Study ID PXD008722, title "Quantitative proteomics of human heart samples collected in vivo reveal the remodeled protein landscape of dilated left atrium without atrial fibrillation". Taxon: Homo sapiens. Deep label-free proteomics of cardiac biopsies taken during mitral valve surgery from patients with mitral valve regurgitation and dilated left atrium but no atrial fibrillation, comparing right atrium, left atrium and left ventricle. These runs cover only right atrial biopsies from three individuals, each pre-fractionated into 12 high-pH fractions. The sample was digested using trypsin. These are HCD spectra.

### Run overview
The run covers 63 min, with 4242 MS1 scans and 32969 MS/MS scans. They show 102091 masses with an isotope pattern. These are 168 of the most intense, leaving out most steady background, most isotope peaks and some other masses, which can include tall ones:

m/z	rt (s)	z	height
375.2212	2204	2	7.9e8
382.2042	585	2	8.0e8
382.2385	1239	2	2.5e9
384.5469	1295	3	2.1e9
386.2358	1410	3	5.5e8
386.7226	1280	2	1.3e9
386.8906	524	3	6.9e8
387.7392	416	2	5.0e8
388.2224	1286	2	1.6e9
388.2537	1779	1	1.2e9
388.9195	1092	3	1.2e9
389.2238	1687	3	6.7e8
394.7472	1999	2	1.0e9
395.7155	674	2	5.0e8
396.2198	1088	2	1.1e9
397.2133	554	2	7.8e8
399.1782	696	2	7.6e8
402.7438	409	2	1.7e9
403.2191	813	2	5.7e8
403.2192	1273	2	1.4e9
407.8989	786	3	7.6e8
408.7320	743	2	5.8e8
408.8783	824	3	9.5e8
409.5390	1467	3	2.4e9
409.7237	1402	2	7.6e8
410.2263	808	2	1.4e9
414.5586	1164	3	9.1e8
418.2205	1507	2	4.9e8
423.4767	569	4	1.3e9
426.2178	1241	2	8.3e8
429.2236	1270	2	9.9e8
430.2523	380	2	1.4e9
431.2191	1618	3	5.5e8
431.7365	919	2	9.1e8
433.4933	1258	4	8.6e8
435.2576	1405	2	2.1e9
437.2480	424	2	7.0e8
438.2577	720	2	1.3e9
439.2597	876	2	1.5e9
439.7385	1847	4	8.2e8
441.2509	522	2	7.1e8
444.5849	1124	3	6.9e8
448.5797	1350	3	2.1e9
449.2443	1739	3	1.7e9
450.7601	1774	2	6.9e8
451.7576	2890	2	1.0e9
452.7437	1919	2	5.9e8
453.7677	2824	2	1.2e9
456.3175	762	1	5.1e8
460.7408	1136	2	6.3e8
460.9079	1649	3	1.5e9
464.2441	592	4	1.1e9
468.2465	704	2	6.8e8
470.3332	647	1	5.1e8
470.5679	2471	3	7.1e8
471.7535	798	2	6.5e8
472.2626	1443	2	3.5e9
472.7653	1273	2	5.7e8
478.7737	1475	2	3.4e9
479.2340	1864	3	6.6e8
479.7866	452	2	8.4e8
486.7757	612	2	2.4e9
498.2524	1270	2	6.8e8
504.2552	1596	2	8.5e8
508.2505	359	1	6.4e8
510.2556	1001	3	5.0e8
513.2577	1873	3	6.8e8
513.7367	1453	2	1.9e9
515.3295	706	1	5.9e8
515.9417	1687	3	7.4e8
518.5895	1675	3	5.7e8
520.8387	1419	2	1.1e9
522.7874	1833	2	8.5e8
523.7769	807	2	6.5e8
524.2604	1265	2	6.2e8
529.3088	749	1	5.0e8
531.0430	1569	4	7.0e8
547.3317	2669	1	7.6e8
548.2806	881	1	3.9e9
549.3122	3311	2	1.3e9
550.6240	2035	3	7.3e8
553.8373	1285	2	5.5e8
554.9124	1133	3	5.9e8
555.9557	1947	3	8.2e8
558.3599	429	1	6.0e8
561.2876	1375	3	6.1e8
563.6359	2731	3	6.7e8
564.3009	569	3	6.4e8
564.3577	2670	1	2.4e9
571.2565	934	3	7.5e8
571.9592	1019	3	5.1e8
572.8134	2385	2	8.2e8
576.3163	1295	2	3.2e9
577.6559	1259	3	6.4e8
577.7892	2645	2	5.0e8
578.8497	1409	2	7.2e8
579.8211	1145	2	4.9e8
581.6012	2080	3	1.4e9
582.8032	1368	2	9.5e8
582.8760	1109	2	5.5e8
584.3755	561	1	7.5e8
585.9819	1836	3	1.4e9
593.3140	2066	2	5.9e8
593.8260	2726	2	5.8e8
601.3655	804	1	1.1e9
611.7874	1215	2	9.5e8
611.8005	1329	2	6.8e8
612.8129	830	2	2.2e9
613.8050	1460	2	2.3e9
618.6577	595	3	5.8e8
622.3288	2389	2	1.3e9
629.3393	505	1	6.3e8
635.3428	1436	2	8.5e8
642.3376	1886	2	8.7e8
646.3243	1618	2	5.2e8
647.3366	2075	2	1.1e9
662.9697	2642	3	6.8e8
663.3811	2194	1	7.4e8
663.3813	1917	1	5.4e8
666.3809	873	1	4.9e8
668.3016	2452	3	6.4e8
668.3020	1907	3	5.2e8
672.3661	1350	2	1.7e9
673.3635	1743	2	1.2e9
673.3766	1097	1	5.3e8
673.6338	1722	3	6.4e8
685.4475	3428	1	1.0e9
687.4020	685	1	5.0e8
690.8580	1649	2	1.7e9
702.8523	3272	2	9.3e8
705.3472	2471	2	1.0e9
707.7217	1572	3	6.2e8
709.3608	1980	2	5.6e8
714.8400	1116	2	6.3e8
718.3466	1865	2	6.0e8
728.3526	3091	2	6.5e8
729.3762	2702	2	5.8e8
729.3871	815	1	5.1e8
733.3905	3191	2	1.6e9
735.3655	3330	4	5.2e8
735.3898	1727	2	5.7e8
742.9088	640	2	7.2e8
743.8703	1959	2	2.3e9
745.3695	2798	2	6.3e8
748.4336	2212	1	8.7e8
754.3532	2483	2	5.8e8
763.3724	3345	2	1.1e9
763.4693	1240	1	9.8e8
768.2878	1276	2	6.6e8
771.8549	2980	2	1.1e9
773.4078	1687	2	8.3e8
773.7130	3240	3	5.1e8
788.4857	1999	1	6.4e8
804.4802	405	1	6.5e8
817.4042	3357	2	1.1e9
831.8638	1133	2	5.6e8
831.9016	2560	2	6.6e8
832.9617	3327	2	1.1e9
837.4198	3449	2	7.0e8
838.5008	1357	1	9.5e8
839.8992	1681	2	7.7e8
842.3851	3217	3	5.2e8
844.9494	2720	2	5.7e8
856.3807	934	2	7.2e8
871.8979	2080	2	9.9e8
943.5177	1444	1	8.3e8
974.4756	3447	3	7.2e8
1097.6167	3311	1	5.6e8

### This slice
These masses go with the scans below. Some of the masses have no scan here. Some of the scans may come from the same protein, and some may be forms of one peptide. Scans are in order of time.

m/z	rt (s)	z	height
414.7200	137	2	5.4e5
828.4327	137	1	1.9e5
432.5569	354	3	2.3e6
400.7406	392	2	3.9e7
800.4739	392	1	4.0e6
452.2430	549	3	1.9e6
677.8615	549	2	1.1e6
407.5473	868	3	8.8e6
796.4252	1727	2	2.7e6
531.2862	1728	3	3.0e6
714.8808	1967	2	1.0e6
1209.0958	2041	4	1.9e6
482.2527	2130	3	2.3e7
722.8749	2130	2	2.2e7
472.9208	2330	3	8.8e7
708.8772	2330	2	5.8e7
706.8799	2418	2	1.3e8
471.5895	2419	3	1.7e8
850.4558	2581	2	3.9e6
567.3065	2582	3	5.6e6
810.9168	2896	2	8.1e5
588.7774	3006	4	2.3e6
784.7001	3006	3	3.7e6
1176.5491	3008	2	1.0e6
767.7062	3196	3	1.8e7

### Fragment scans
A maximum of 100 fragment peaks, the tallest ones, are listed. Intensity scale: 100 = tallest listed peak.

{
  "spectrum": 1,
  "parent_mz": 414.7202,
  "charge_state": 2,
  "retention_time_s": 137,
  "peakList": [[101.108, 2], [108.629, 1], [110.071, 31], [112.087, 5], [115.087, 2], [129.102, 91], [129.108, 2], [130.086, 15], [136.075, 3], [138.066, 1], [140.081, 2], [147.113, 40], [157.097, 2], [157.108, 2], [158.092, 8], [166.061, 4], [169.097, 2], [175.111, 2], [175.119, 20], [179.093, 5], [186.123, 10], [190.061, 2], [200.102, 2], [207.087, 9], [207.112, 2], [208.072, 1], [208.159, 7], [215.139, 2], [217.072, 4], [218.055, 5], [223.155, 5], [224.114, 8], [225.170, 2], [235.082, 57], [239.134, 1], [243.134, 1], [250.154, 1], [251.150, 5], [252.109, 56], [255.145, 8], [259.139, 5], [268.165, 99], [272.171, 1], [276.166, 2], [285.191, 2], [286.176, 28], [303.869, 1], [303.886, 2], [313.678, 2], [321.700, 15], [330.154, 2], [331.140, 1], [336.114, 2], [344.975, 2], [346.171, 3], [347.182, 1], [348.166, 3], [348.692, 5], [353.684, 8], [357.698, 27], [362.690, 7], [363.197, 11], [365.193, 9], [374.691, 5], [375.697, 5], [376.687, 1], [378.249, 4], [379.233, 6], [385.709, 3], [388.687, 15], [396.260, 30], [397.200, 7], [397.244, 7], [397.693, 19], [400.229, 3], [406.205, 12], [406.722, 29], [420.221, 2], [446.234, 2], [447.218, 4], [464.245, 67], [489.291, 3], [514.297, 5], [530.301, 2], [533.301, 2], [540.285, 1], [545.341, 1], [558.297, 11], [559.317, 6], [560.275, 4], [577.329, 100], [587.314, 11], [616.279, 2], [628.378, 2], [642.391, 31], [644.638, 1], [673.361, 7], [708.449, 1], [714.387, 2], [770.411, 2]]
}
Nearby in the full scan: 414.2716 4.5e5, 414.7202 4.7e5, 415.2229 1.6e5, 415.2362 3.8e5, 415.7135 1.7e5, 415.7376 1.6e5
Likeliest peptide: NHLTSTR
Match confidence: almost certain
From: Serine/threonine-protein kinase 25 (STK25, O00506)
Fragment matches:
577.33: y5
464.25: y4
235.08: b2-NH3
252.11: b2
110.07: imm. H
357.70: y6^2
175.12: y1
406.21: precursor-NH3^2
363.20: y3
365.19: b3
158.09: y1-NH3
224.11: a2
559.32: y5-H2O
348.69: y6-H2O^2
223.16: int HL-CO
112.09: imm. R-NH3
251.15: int HL
259.14: y2-NH3
447.22: y4-NH3
348.17: b3-NH3
346.17: y3-NH3
157.11: y1-H2O
276.17: y2
714.39: y6
446.23: y4-H2O
215.14: int LT
347.18: b3-H2O

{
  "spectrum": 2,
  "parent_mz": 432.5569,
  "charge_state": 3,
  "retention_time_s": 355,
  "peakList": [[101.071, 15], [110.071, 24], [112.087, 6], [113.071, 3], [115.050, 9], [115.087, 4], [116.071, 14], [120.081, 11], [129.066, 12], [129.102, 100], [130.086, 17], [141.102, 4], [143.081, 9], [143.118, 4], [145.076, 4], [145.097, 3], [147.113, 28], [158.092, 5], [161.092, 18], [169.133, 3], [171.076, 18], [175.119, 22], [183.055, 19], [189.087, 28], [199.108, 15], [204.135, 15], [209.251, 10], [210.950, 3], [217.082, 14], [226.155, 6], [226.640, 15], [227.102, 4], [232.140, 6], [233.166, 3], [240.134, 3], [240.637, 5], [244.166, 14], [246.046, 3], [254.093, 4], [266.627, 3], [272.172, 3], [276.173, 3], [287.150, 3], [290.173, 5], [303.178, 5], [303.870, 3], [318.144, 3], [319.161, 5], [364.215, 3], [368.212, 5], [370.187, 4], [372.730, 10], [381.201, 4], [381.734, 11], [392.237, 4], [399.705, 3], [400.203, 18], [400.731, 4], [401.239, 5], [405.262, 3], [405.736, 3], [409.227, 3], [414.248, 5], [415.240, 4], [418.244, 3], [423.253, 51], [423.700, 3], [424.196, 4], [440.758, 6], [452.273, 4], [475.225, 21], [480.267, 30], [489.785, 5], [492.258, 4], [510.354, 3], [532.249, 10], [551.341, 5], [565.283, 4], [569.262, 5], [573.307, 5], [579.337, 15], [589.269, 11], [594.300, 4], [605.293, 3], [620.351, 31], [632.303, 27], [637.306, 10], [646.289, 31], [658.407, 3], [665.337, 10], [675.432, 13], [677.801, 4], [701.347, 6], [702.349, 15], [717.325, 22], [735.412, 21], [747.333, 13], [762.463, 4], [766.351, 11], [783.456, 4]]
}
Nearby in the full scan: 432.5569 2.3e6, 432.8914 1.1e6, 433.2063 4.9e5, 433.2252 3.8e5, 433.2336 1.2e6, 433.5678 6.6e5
Likeliest peptide: RHSVVAGGGGGEGR
Match confidence: almost certain
From: La-related protein 1 (LARP1, Q6PKG0)
Fragment matches:
646.29: y8
480.27: b4
110.07: imm. H
175.12: y1
717.33: y9
475.23: y5
579.34: b5
589.27: y7
532.25: y6
112.09: imm. R-NH3
232.14: y2
551.34: a5
290.17: b5^2
240.64: b4^2
158.09: y1-NH3
452.27: a4
381.20: b3
266.63: y6^2

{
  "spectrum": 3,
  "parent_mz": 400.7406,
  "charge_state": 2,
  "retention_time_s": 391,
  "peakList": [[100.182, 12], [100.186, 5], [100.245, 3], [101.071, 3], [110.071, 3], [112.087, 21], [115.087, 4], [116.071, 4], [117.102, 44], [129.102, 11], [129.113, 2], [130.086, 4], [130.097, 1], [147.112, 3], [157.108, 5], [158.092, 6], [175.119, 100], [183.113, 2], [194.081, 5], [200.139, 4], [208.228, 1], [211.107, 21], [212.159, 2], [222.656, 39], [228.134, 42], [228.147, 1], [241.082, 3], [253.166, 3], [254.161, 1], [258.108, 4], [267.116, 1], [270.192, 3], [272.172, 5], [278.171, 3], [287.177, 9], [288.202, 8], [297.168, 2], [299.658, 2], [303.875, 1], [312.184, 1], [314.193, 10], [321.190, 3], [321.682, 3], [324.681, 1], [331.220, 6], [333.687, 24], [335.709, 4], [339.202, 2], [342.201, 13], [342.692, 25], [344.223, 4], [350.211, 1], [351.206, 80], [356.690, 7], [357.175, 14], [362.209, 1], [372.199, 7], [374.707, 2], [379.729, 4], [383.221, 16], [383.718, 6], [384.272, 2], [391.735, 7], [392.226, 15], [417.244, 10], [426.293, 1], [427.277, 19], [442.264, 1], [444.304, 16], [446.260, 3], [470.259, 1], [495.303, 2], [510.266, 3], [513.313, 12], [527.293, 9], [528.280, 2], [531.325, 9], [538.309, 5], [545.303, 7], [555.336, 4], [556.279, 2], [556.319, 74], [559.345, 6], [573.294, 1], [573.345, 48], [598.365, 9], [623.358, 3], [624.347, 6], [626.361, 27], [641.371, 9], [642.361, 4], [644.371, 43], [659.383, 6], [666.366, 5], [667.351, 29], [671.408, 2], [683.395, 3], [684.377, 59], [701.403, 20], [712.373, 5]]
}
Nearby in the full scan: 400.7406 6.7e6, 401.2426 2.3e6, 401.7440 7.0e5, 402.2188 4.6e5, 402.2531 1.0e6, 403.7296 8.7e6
Likeliest peptide: VGAELRR
Match confidence: almost certain
From: Glycerate kinase (GLYCTK, Q8IVS8)
Fragment matches:
175.12: y1
351.21: y6^2
556.32: y4-NH3
684.38: y6-NH3
573.35: y4
228.13: b3
626.36: b6
342.69: y6-NH3^2
112.09: imm. R-NH3
701.40: y6
427.28: y3-NH3
444.30: y3
392.23: precursor-NH3^2
357.18: b4
342.20: y6-H2O^2
129.10: a2
314.19: y2-NH3
598.37: a6
287.18: y4^2
391.74: precursor-H2O^2
331.22: y2
158.09: y1-NH3
157.11: y1-H2O
258.11: int GAE
555.34: y4-H2O
200.14: a3
683.40: y6-H2O
278.17: y4-H2O^2
270.19: int LR
129.11: imm. R
426.29: y3-H2O
442.26: a5
470.26: b5

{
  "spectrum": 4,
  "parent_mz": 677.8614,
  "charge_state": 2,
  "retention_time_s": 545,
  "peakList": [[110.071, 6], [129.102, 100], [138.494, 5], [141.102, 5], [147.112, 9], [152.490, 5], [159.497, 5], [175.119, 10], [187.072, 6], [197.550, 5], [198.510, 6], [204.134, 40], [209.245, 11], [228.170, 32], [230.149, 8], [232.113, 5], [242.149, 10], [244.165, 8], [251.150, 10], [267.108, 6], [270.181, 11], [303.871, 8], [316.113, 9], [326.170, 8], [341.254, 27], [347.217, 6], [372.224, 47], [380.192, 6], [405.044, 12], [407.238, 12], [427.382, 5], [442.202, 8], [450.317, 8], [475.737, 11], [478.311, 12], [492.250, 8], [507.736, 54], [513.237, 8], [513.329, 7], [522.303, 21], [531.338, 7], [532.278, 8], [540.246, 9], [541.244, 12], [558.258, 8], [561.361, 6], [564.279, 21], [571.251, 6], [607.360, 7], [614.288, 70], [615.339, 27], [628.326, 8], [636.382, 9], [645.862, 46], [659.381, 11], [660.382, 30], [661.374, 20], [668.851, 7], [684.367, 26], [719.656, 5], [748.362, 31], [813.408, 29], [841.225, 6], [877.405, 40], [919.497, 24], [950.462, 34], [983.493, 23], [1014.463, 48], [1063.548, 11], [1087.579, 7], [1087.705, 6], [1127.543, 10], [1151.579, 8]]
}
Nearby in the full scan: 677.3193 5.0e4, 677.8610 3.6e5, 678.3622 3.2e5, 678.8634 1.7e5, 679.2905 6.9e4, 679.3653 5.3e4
Likeliest peptide: VKIHEATGM[+15.9949]PAGK
Match confidence: almost certain
From: Splicing factor 3A subunit 1 (SF3A1, Q15459)
Fragment matches:
129.10: y1-H2O
507.74: y10^2
1014.46: y10
372.22: y4
645.86: precursor-CH4SO^2
877.41: y9
204.13: y2
950.46: y10-CH4SO
228.17: b2
748.36: y8
660.38: b6-H2O
813.41: y9-CH4SO
341.25: b3
684.37: y8-CH4SO
919.50: b9-CH4SO
983.49: b9
564.28: y11^2
478.31: b4
1063.55: y11-CH4SO
475.74: y10-CH4SO^2
251.15: int IH
1127.54: y11
147.11: y1
532.28: y11-CH4SO^2
492.25: b9^2
1151.58: b11
450.32: a4
628.33: y12^2
668.85: precursor-H2O^2
607.36: b5
1087.58: b11-CH4SO
267.11: int HE
380.19: int IHE
110.07: imm. H

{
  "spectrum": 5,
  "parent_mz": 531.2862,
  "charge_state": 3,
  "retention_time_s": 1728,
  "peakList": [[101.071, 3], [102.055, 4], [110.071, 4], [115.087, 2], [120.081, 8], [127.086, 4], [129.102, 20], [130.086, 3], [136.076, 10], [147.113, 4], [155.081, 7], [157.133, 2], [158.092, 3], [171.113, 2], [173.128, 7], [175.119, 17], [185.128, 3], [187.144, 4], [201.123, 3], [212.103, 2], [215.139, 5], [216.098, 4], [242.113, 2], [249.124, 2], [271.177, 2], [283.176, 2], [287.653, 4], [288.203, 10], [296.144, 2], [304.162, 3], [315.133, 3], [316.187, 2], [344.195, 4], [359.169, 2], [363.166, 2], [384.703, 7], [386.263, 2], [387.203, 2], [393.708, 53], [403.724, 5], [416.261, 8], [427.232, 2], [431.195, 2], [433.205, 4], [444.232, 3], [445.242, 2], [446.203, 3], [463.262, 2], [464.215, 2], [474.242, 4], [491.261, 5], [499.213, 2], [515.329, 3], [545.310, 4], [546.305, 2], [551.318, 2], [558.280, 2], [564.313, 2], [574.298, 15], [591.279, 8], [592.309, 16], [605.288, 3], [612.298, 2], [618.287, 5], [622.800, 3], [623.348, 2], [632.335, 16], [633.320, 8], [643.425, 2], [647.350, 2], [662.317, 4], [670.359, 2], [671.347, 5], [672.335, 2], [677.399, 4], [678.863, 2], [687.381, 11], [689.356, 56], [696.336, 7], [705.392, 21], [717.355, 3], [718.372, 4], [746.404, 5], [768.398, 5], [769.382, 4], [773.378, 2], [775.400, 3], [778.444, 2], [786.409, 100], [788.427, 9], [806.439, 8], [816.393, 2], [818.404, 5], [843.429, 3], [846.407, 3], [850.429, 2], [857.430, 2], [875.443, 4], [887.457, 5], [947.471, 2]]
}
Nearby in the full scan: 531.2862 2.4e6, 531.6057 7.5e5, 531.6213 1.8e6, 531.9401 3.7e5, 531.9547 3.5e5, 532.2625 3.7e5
Likeliest peptide: KSQFTITPGSEQIR
Match confidence: almost certain
From: Aconitate hydratase, mitochondrial (ACO2, Q99798)
Fragment matches:
786.41: y7
689.36: y6
393.71: y7^2
705.39: b6
175.12: y1
632.34: y5
592.31: b5
574.30: b5-H2O
687.38: b6-H2O
288.20: y2
788.43: b7-H2O
416.26: y3
120.08: imm. F
806.44: b7
155.08: int PG
384.70: y7-H2O^2
215.14: int TI
403.72: b7^2
887.46: y8
768.40: y7-H2O
491.26: b4
671.35: y6-H2O
769.38: y7-NH3
187.14: int TI-CO
216.10: int SQ
102.06: imm. E
677.40: a6
287.65: b5-H2O^2
344.20: b3
127.09: int PG-CO
444.23: y8^2
101.07: imm. Q
158.09: y1-NH3
499.21: int PGSEQ
464.22: int SQFT
242.11: int PGS
249.12: int FT
612.30: int PGSEQI
363.17: int SQF
778.44: a7
463.26: a4
564.31: a5
316.19: int TIT
672.34: y6-NH3
271.18: y2-NH3

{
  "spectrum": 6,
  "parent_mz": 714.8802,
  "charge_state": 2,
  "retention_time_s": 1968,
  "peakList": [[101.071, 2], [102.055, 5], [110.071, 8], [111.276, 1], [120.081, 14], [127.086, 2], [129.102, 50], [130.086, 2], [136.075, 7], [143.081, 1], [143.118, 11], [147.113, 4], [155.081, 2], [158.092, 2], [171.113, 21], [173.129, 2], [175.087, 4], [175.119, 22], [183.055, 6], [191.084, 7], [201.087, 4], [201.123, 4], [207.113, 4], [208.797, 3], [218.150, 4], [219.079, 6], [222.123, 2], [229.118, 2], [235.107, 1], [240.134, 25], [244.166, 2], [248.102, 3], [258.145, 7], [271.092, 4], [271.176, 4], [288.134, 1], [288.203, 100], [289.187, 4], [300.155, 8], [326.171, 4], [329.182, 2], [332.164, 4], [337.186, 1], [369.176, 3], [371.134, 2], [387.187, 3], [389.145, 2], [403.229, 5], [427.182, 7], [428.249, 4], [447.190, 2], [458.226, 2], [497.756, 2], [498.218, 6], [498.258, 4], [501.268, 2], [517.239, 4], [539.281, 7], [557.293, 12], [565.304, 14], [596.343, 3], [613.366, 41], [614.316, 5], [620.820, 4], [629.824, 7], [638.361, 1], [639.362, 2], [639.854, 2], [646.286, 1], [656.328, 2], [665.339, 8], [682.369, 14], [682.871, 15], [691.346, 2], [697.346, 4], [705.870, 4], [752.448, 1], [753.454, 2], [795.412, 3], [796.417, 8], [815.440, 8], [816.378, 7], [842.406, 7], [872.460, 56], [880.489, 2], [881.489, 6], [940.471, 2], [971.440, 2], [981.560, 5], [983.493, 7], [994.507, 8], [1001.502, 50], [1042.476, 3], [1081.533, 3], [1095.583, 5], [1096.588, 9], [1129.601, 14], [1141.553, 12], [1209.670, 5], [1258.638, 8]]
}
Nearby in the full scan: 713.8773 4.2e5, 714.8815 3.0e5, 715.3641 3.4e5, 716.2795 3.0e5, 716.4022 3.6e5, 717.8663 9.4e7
Likeliest peptide: VAEKEGW[+15.9949]PLDIR
Match confidence: highly likely
From: Aconitate hydratase, mitochondrial (ACO2, Q99798)
Fragment matches:
288.20: y2
872.46: y7
1001.50: y8
613.37: y5
240.13: int EK-H2O
175.12: y1
171.11: b2
1129.60: y9
565.30: y9^2
557.29: b5
1141.55: b10
143.12: a2
665.34: y11^2
1258.64: y10
815.44: y6
300.16: b3
539.28: b5-H2O
983.49: y8-H2O
258.15: int EK
629.82: y10^2
614.32: b6
102.06: imm. E
403.23: y3
705.87: precursor-H2O^2
428.25: b4
326.17: int PLD
201.09: int AE
517.24: int KEGW[+15.9949]
201.12: int LD-CO
271.18: y2-NH3
620.82: y10-H2O^2
369.18: int EKE-H2O
596.34: y5-NH3
387.19: int EKE
389.15: int EGW[+15.9949]
329.18: int AEK
458.23: int AEKE
371.13: int EGW[+15.9949]-H2O
158.09: y1-NH3
229.12: int LD

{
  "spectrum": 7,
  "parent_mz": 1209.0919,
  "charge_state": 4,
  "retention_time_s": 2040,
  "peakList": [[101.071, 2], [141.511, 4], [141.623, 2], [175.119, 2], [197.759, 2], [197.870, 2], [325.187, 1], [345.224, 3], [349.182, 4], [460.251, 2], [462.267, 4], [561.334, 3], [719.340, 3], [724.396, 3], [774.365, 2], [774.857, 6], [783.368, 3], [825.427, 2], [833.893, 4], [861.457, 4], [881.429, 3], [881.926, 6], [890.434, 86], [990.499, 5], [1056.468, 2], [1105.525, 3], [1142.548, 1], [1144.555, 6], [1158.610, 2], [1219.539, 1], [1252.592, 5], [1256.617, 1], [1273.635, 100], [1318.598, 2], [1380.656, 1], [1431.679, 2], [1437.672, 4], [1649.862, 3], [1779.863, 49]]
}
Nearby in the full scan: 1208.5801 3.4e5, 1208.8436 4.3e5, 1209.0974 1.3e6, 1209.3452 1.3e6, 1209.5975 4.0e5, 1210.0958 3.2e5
Likeliest peptide: unidentified

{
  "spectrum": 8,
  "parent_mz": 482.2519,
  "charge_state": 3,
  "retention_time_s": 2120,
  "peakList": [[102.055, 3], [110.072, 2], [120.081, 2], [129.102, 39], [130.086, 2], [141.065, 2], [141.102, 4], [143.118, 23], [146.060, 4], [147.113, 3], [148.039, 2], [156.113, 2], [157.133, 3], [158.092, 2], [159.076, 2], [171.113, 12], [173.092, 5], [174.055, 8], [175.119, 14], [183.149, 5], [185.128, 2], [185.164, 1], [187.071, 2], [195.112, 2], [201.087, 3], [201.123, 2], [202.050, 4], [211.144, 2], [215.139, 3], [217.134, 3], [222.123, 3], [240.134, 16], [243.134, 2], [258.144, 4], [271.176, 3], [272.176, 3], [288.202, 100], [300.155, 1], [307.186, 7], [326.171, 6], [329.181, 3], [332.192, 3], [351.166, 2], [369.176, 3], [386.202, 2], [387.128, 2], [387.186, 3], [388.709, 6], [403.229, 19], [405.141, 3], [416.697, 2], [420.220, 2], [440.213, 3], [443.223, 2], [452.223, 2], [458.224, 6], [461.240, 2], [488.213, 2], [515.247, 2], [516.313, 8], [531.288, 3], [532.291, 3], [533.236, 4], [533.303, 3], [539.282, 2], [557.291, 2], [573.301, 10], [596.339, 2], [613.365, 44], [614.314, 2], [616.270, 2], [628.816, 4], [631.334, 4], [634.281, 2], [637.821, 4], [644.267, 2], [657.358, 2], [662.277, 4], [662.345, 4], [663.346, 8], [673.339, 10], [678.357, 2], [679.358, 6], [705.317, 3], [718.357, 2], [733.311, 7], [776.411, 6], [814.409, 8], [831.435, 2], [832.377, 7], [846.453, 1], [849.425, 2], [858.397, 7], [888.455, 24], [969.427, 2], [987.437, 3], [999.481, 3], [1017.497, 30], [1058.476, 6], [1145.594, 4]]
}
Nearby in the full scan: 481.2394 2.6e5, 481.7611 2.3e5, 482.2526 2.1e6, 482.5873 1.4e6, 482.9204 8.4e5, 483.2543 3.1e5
Against scan 6, the neutral mass is about 15.99 Da heavier. The peaks in common include scan 6's b2, b3, b5, b6, y1, y2, y3 and y5. Shifted by that mass, divided by the ion's charge: that scan's y6 to 831.44, y7 to 888.46, y8 to 1017.50, y9 to 1145.59, y9^2 to 573.30.
Likeliest peptide: VAEKEGW[+31.9898]PLDIR
Match confidence: highly likely
From: Aconitate hydratase, mitochondrial (ACO2, Q99798)
Fragment matches:
288.20: y2
613.37: y5
1017.50: y8
888.46: y7
143.12: a2
403.23: y3
240.13: int EK-H2O
175.12: y1
171.11: b2
673.34: y11^2
573.30: y9^2
814.41: y6-NH3
516.31: y4
307.19: y5^2
832.38: b7
458.22: int AEKE
326.17: int PLD
183.15: int PL-CO
173.09: int AE-CO
258.14: int EK
628.82: y10-H2O^2
1145.59: y9
637.82: y10^2
533.24: int KEGW[+31.9898]
271.18: y2-NH3
201.09: int AE
329.18: int AEK
387.19: int EKE
369.18: int EKE-H2O
999.48: y8-H2O
102.06: imm. E
405.14: int EGW[+31.9898]
557.29: b5
158.09: y1-NH3
831.44: y6
387.13: int EGW[+31.9898]-H2O
416.70: b7^2
539.28: b5-H2O
159.08: int EG-CO
596.34: y5-NH3
211.14: int PL
187.07: int EG
614.31: b6
386.20: y3-NH3
300.16: b3

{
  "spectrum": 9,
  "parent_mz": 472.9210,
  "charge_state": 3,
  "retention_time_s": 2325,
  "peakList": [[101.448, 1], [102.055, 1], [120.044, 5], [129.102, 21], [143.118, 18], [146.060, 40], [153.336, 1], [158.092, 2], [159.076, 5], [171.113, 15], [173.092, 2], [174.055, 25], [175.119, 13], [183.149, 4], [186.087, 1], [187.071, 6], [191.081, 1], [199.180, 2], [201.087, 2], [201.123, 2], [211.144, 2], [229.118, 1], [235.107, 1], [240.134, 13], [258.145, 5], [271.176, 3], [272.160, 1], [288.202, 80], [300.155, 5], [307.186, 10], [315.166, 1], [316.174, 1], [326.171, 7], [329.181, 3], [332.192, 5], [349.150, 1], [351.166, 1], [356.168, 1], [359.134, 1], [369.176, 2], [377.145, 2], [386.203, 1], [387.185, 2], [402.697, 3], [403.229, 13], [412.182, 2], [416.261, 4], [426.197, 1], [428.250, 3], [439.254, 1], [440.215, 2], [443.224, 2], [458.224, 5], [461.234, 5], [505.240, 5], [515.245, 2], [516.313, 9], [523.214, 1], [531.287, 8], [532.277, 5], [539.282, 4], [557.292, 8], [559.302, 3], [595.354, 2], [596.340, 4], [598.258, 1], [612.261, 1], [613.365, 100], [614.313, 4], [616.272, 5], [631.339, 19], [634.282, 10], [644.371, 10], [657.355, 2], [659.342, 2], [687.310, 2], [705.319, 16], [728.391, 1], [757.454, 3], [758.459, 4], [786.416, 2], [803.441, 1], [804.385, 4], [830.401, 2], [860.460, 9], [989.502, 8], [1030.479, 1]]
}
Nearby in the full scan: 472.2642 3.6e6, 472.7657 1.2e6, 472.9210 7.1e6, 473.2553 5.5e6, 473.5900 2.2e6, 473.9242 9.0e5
Relative to scan 6, this peptide measures about 12.00 Da lighter. Recurring here: that scan's b3, b4, b5, b6, y1, y2, y3 and y5. Moved by the same mass, divided by the ion's charge: scan 6's y6 to 803.44, y7 to 860.46, y8 to 989.50, y9^2 to 559.30, y11^2 to 659.34.
Likeliest peptide: VAEKEGW[+3.9949]PLDIR
Match confidence: highly likely
From: Aconitate hydratase, mitochondrial (ACO2, Q99798)
Fragment matches:
613.37: y5
288.20: y2
143.12: a2
171.11: b2
403.23: y3
240.13: int EK-H2O
175.12: y1
307.19: y5^2
516.31: y4
860.46: y7
557.29: b5
989.50: y8
326.17: int PLD
187.07: int EG
300.16: b3
159.08: int EG-CO
505.24: int KEGW[+3.9949]
458.22: int AEKE
258.15: int EK
183.15: int PL-CO
614.31: b6
804.39: b7
596.34: y5-NH3
539.28: b5-H2O
559.30: y9^2
428.25: b4
271.18: y2-NH3
402.70: b7^2
329.18: int AEK
387.19: int EKE
659.34: y11^2
369.18: int EKE-H2O
158.09: y1-NH3
201.09: int AE
211.14: int PL
595.35: y5-H2O
201.12: int LD-CO
173.09: int AE-CO
377.15: int EGW[+3.9949]
786.42: y6-NH3
386.20: y3-NH3
439.25: int PLDI
102.06: imm. E
803.44: y6
272.16: a3
359.13: int EGW[+3.9949]-H2O
229.12: int LD
315.17: int KEG

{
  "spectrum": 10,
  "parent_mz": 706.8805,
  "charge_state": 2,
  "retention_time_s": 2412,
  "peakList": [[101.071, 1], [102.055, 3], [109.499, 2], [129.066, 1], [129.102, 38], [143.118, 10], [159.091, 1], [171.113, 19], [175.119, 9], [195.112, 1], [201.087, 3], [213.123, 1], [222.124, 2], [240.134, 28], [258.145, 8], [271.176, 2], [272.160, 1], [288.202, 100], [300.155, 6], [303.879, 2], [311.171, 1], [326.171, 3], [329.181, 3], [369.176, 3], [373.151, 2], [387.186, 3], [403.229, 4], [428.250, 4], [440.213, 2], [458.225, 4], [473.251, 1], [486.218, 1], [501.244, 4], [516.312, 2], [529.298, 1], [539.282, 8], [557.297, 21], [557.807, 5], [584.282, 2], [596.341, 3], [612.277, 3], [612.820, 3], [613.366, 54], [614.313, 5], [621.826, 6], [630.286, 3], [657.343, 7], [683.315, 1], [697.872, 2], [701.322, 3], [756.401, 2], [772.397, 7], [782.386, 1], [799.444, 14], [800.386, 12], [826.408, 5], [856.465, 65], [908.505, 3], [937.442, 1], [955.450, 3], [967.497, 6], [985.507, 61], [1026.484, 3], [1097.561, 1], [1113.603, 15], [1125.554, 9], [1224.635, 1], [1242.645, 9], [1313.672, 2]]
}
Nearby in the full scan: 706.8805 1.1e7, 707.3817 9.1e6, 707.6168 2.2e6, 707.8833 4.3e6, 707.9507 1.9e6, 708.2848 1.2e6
Relative to scan 9, the neutral mass is about 3.99 Da lighter. The peaks in common include scan 9's b4, b5, b6, y1, y2, y3, y4 and y5. Shifted by that mass, divided by the ion's charge: that scan's b7 to 800.39, y6 to 799.44, y7 to 856.47, y8 to 985.51, y11^2 to 657.34.
Likeliest peptide: VAEKEGWPLDIR
Match confidence: almost certain
From: Aconitate hydratase, mitochondrial (ACO2, Q99798)
Fragment matches:
288.20: y2
856.47: y7
985.51: y8
613.37: y5
240.13: int EK-H2O
557.30: b5
171.11: b2
1113.60: y9
799.44: y6
800.39: b7
143.12: a2
175.12: y1
1242.65: y10
1125.55: b10
258.15: int EK
539.28: b5-H2O
772.40: a7
657.34: y11^2
300.16: b3
621.83: y10^2
967.50: y8-H2O
614.31: b6
428.25: b4
501.24: int KEGW
403.23: y3
458.23: int AEKE
326.17: int PLD
612.82: y10-H2O^2
329.18: int AEK
369.18: int EKE-H2O
387.19: int EKE
596.34: y5-NH3
201.09: int AE
102.06: imm. E
373.15: int EGW
271.18: y2-NH3
1313.67: y11
697.87: precursor-H2O^2
516.31: y4
529.30: a5
311.17: int AEK-H2O
1097.56: a10
159.09: imm. W
782.39: b7-H2O
272.16: a3
1224.64: y10-H2O

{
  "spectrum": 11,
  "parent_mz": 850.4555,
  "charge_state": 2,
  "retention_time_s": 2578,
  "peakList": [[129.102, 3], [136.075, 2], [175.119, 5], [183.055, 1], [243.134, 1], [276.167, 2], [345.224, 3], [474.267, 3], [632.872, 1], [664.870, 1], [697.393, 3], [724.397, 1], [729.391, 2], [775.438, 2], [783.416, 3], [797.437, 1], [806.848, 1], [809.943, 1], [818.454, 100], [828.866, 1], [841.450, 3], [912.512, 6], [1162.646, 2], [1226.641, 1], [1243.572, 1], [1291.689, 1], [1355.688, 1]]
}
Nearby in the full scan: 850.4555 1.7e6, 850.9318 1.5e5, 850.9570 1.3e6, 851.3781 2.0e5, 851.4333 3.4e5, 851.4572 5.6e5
Likeliest peptide: LEEM[+15.9949]LRPLVEEGLR
Match confidence: highly likely
From: Delta-aminolevulinic acid dehydratase (ALAD, P13716)
Fragment matches:
818.45: precursor-CH4SO^2
912.51: y8
175.12: y1
345.22: y3
474.27: y4
697.39: y12-CH4SO^2
841.45: precursor-H2O^2
729.39: y12^2
1162.65: b10-CH4SO
1355.69: b11
1291.69: b11-CH4SO
632.87: y11-CH4SO^2
664.87: y11^2
1226.64: b10
243.13: b2
724.40: b6-CH4SO

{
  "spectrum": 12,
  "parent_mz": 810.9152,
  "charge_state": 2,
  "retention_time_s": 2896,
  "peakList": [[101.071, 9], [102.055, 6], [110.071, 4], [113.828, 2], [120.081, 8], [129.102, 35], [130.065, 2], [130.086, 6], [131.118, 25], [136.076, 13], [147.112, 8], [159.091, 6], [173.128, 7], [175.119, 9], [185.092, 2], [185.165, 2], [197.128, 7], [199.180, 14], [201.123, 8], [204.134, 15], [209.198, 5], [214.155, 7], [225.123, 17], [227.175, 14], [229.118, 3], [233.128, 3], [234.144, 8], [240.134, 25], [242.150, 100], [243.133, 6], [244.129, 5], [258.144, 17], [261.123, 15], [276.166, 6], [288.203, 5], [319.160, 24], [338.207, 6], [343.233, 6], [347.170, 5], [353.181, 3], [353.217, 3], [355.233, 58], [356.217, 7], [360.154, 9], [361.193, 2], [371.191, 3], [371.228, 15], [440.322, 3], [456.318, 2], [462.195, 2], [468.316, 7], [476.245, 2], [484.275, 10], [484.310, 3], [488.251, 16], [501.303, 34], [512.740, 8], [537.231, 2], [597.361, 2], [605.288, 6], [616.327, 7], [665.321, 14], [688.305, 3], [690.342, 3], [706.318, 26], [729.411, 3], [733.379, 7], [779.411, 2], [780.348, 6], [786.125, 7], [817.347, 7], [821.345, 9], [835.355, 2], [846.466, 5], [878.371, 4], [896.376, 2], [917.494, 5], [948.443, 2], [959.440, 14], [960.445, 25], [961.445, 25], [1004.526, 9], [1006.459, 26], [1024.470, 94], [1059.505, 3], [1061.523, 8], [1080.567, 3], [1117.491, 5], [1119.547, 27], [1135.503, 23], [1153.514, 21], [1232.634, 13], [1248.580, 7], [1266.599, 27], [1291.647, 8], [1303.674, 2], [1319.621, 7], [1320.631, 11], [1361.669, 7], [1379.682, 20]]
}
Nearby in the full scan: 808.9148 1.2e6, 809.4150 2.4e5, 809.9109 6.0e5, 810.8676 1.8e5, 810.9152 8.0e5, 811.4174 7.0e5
Likeliest peptide: LQLLEPFDKW[+31.9898]DGK
Match confidence: highly likely
From: Aconitate hydratase, mitochondrial (ACO2, Q99798)
Fragment matches:
242.15: b2
1024.47: y8
355.23: b3
129.10: y1-H2O
1266.60: y10
706.32: int PFDKW[+31.9898]
1006.46: y8-H2O
319.16: y3
1135.50: y9-H2O
1153.51: y9
1379.68: y11
225.12: b2-NH3
488.25: int PFDK
204.13: y2
227.18: int LL
665.32: y5
199.18: int LL-CO
484.28: int QLLE
360.15: int PFD
101.07: imm. Q
821.35: int PFDKW[+31.9898]D
120.08: imm. F
512.74: y8^2
147.11: y1
356.22: int LLE
1361.67: y11-H2O
214.16: a2
1248.58: y10-H2O
468.32: b4
130.09: y1-NH3
159.09: imm. W
780.35: y6
243.13: int LE
338.21: b3-NH3
102.06: imm. E
347.17: int KW[+31.9898]
244.13: int DK
440.32: a4
690.34: y11^2
462.20: int DKW[+31.9898]
537.23: y4
597.36: b5

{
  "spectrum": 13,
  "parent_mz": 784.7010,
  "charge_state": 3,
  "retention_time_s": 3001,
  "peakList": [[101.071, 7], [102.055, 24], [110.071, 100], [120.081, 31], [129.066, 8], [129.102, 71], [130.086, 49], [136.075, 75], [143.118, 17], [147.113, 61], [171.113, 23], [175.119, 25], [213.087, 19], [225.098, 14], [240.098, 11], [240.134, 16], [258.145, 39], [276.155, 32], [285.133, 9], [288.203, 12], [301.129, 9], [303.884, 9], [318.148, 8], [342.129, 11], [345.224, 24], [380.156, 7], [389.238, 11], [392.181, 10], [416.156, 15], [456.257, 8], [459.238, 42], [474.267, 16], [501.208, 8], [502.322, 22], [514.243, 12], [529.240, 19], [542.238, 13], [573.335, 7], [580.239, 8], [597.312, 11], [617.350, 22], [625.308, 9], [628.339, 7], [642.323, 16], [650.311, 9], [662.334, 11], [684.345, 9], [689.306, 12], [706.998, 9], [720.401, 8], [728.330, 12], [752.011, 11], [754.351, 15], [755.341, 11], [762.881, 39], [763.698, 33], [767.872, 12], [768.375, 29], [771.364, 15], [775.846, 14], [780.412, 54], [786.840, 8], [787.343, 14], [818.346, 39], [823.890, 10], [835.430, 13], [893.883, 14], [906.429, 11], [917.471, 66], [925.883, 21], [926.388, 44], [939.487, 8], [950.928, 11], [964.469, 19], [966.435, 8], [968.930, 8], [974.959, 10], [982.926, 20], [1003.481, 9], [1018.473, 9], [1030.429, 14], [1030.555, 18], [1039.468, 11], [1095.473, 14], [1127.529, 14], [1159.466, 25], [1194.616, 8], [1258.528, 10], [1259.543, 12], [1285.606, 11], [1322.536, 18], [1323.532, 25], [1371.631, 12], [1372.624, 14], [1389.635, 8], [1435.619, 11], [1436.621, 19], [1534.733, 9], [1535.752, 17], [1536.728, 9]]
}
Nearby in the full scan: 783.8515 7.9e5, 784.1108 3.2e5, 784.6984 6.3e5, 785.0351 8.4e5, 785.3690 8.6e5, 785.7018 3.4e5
Likeliest peptide: VAM[+15.9949]SHFEPN[+0.9840]EYIHYDLLEK
Match confidence: highly likely
From: Aconitate hydratase, mitochondrial (ACO2, Q99798)
Fragment matches:
110.07: imm. H
136.08: imm. Y
129.10: y1-H2O
917.47: y7
147.11: y1
780.41: y6
130.09: y1-NH3
926.39: b15^2 iso1
459.24: y7^2
258.15: y2-H2O
818.35: b7
276.16: y2
120.08: imm. F
1159.47: b10
1323.53: b11 iso1
102.06: imm. E
171.11: b2
502.32: y4
617.35: y5
925.88: b15^2
213.09: int PN[+0.9840]
1436.62: b12 iso1
529.24: int IHYD
1322.54: b11
1030.56: y8
143.12: a2
416.16: int HYD
754.35: b7-CH4SO
1095.47: b10-CH4SO
787.34: b13^2 iso1
225.10: int SH
1030.43: b9
542.24: b5
514.24: a5
767.87: y12^2
1259.54: b11-CH4SO iso1
689.31: b6
597.31: y9^2
342.13: int EPN[+0.9840]
389.24: y3
1435.62: b12
1258.53: b11-CH4SO
392.18: int YDL
285.13: int HF
625.31: b6-CH4SO
301.13: int HY
1534.73: y12
966.44: b9-CH4SO
580.24: b10^2
786.84: b13^2
318.15: b3
501.21: int SHFE

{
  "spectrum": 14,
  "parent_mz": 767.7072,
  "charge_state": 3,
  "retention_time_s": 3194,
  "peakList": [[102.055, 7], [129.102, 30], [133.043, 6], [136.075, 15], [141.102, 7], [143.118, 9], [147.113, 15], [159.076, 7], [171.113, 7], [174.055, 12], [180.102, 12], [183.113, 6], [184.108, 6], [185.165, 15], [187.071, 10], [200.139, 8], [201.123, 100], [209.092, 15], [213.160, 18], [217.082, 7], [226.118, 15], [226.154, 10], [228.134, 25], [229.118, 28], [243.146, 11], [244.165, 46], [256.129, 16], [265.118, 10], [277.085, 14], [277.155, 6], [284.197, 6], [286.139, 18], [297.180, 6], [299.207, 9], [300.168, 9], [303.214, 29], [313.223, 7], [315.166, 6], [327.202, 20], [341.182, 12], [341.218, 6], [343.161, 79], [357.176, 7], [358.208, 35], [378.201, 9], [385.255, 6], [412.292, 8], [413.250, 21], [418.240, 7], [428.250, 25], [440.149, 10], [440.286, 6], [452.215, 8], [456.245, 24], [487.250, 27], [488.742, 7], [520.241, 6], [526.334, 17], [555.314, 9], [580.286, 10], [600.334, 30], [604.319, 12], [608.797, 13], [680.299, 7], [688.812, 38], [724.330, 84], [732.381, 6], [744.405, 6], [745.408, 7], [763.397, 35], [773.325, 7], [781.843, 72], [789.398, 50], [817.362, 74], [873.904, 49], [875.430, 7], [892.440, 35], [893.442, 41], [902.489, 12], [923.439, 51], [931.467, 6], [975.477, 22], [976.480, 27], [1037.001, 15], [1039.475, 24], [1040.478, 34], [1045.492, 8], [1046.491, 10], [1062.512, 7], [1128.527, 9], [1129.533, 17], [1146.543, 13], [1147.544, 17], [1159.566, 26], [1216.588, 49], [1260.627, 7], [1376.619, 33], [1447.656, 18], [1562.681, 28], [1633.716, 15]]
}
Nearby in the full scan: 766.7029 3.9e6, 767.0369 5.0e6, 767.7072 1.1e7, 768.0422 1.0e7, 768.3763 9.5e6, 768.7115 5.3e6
Likeliest peptide: DLGGIVLAN[+0.9840]AC[+57.0215]GPC[+57.0215]IGQWDRK
Match confidence: almost certain
From: Aconitate hydratase, mitochondrial (ACO2, Q99798)
Fragment matches:
201.12: a2
724.33: y12^2
343.16: b4
817.36: y14^2
781.84: y13^2
923.44: y16^2
789.40: y6
1216.59: y10
873.90: y15^2
688.81: y11^2
1376.62: y11
129.10: y1-H2O
303.21: y2
1562.68: y13
229.12: b2
1159.57: y9
228.13: int LGG
428.25: a5
456.25: b5
327.20: int GGIV
213.16: int IV
1447.66: y12
286.14: b3
1037.00: y19^2
1633.72: y14
147.11: y1
185.17: int IV-CO
608.80: y10^2
604.32: y4
902.49: y7
580.29: y9^2
187.07: int AN[+0.9840]
555.31: b6
143.12: int LG-CO
1045.49: y8-NH3
171.11: int LG
1062.51: y8
159.08: int AN[+0.9840]-CO
773.33: y13-NH3^2
680.30: y11-NH3^2
418.24: y3
341.22: int LGGI
284.20: int VLA
133.04: imm. C(cam)
315.17: a4
732.38: y5

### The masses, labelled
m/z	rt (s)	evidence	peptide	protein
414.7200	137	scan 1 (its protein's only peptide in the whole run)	NHLTSTR	STK25 (rests on one peptide)
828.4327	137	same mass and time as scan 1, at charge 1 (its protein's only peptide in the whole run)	NHLTSTR	STK25 (rests on one peptide)
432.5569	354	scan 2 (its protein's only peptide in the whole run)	RHSVVAGGGGGEGR	LARP1 (rests on one peptide)
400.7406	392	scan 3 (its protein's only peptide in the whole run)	VGAELRR	GLYCTK (rests on one peptide)
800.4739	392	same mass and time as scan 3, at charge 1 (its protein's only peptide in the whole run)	VGAELRR	GLYCTK (rests on one peptide)
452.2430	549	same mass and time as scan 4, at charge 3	VKIHEATGM[+15.9949]PAGK	SF3A1
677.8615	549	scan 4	VKIHEATGM[+15.9949]PAGK	SF3A1
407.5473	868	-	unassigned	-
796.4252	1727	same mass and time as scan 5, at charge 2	KSQFTITPGSEQIR	ACO2
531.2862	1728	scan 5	KSQFTITPGSEQIR	ACO2
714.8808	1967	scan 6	VAEKEGW[+15.9949]PLDIR	ACO2
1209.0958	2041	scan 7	unassigned	-
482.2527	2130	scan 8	VAEKEGW[+31.9898]PLDIR	ACO2
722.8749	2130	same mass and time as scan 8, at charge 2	VAEKEGW[+31.9898]PLDIR	ACO2
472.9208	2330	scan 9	VAEKEGW[+3.9949]PLDIR	ACO2
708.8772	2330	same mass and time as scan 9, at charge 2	VAEKEGW[+3.9949]PLDIR	ACO2
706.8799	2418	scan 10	VAEKEGWPLDIR	ACO2
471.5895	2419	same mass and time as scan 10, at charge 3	VAEKEGWPLDIR	ACO2
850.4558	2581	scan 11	LEEM[+15.9949]LRPLVEEGLR	ALAD
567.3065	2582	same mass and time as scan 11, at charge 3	LEEM[+15.9949]LRPLVEEGLR	ALAD
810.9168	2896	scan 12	LQLLEPFDKW[+31.9898]DGK	ACO2
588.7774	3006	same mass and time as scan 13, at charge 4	VAM[+15.9949]SHFEPN[+0.9840]EYIHYDLLEK	ACO2
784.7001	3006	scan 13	VAM[+15.9949]SHFEPN[+0.9840]EYIHYDLLEK	ACO2
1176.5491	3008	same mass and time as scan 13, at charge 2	VAM[+15.9949]SHFEPN[+0.9840]EYIHYDLLEK	ACO2
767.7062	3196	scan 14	DLGGIVLAN[+0.9840]AC[+57.0215]GPC[+57.0215]IGQWDRK	ACO2

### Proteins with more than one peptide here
- Scans 5, 6, 8, 9, 10, 12, 13 and 14: 5 peptides of Aconitate hydratase, mitochondrial (ACO2, Q99798). These scans cover residues 32-50, 367-378, 411-424, 438-458 and 565-577 of its 780 residues.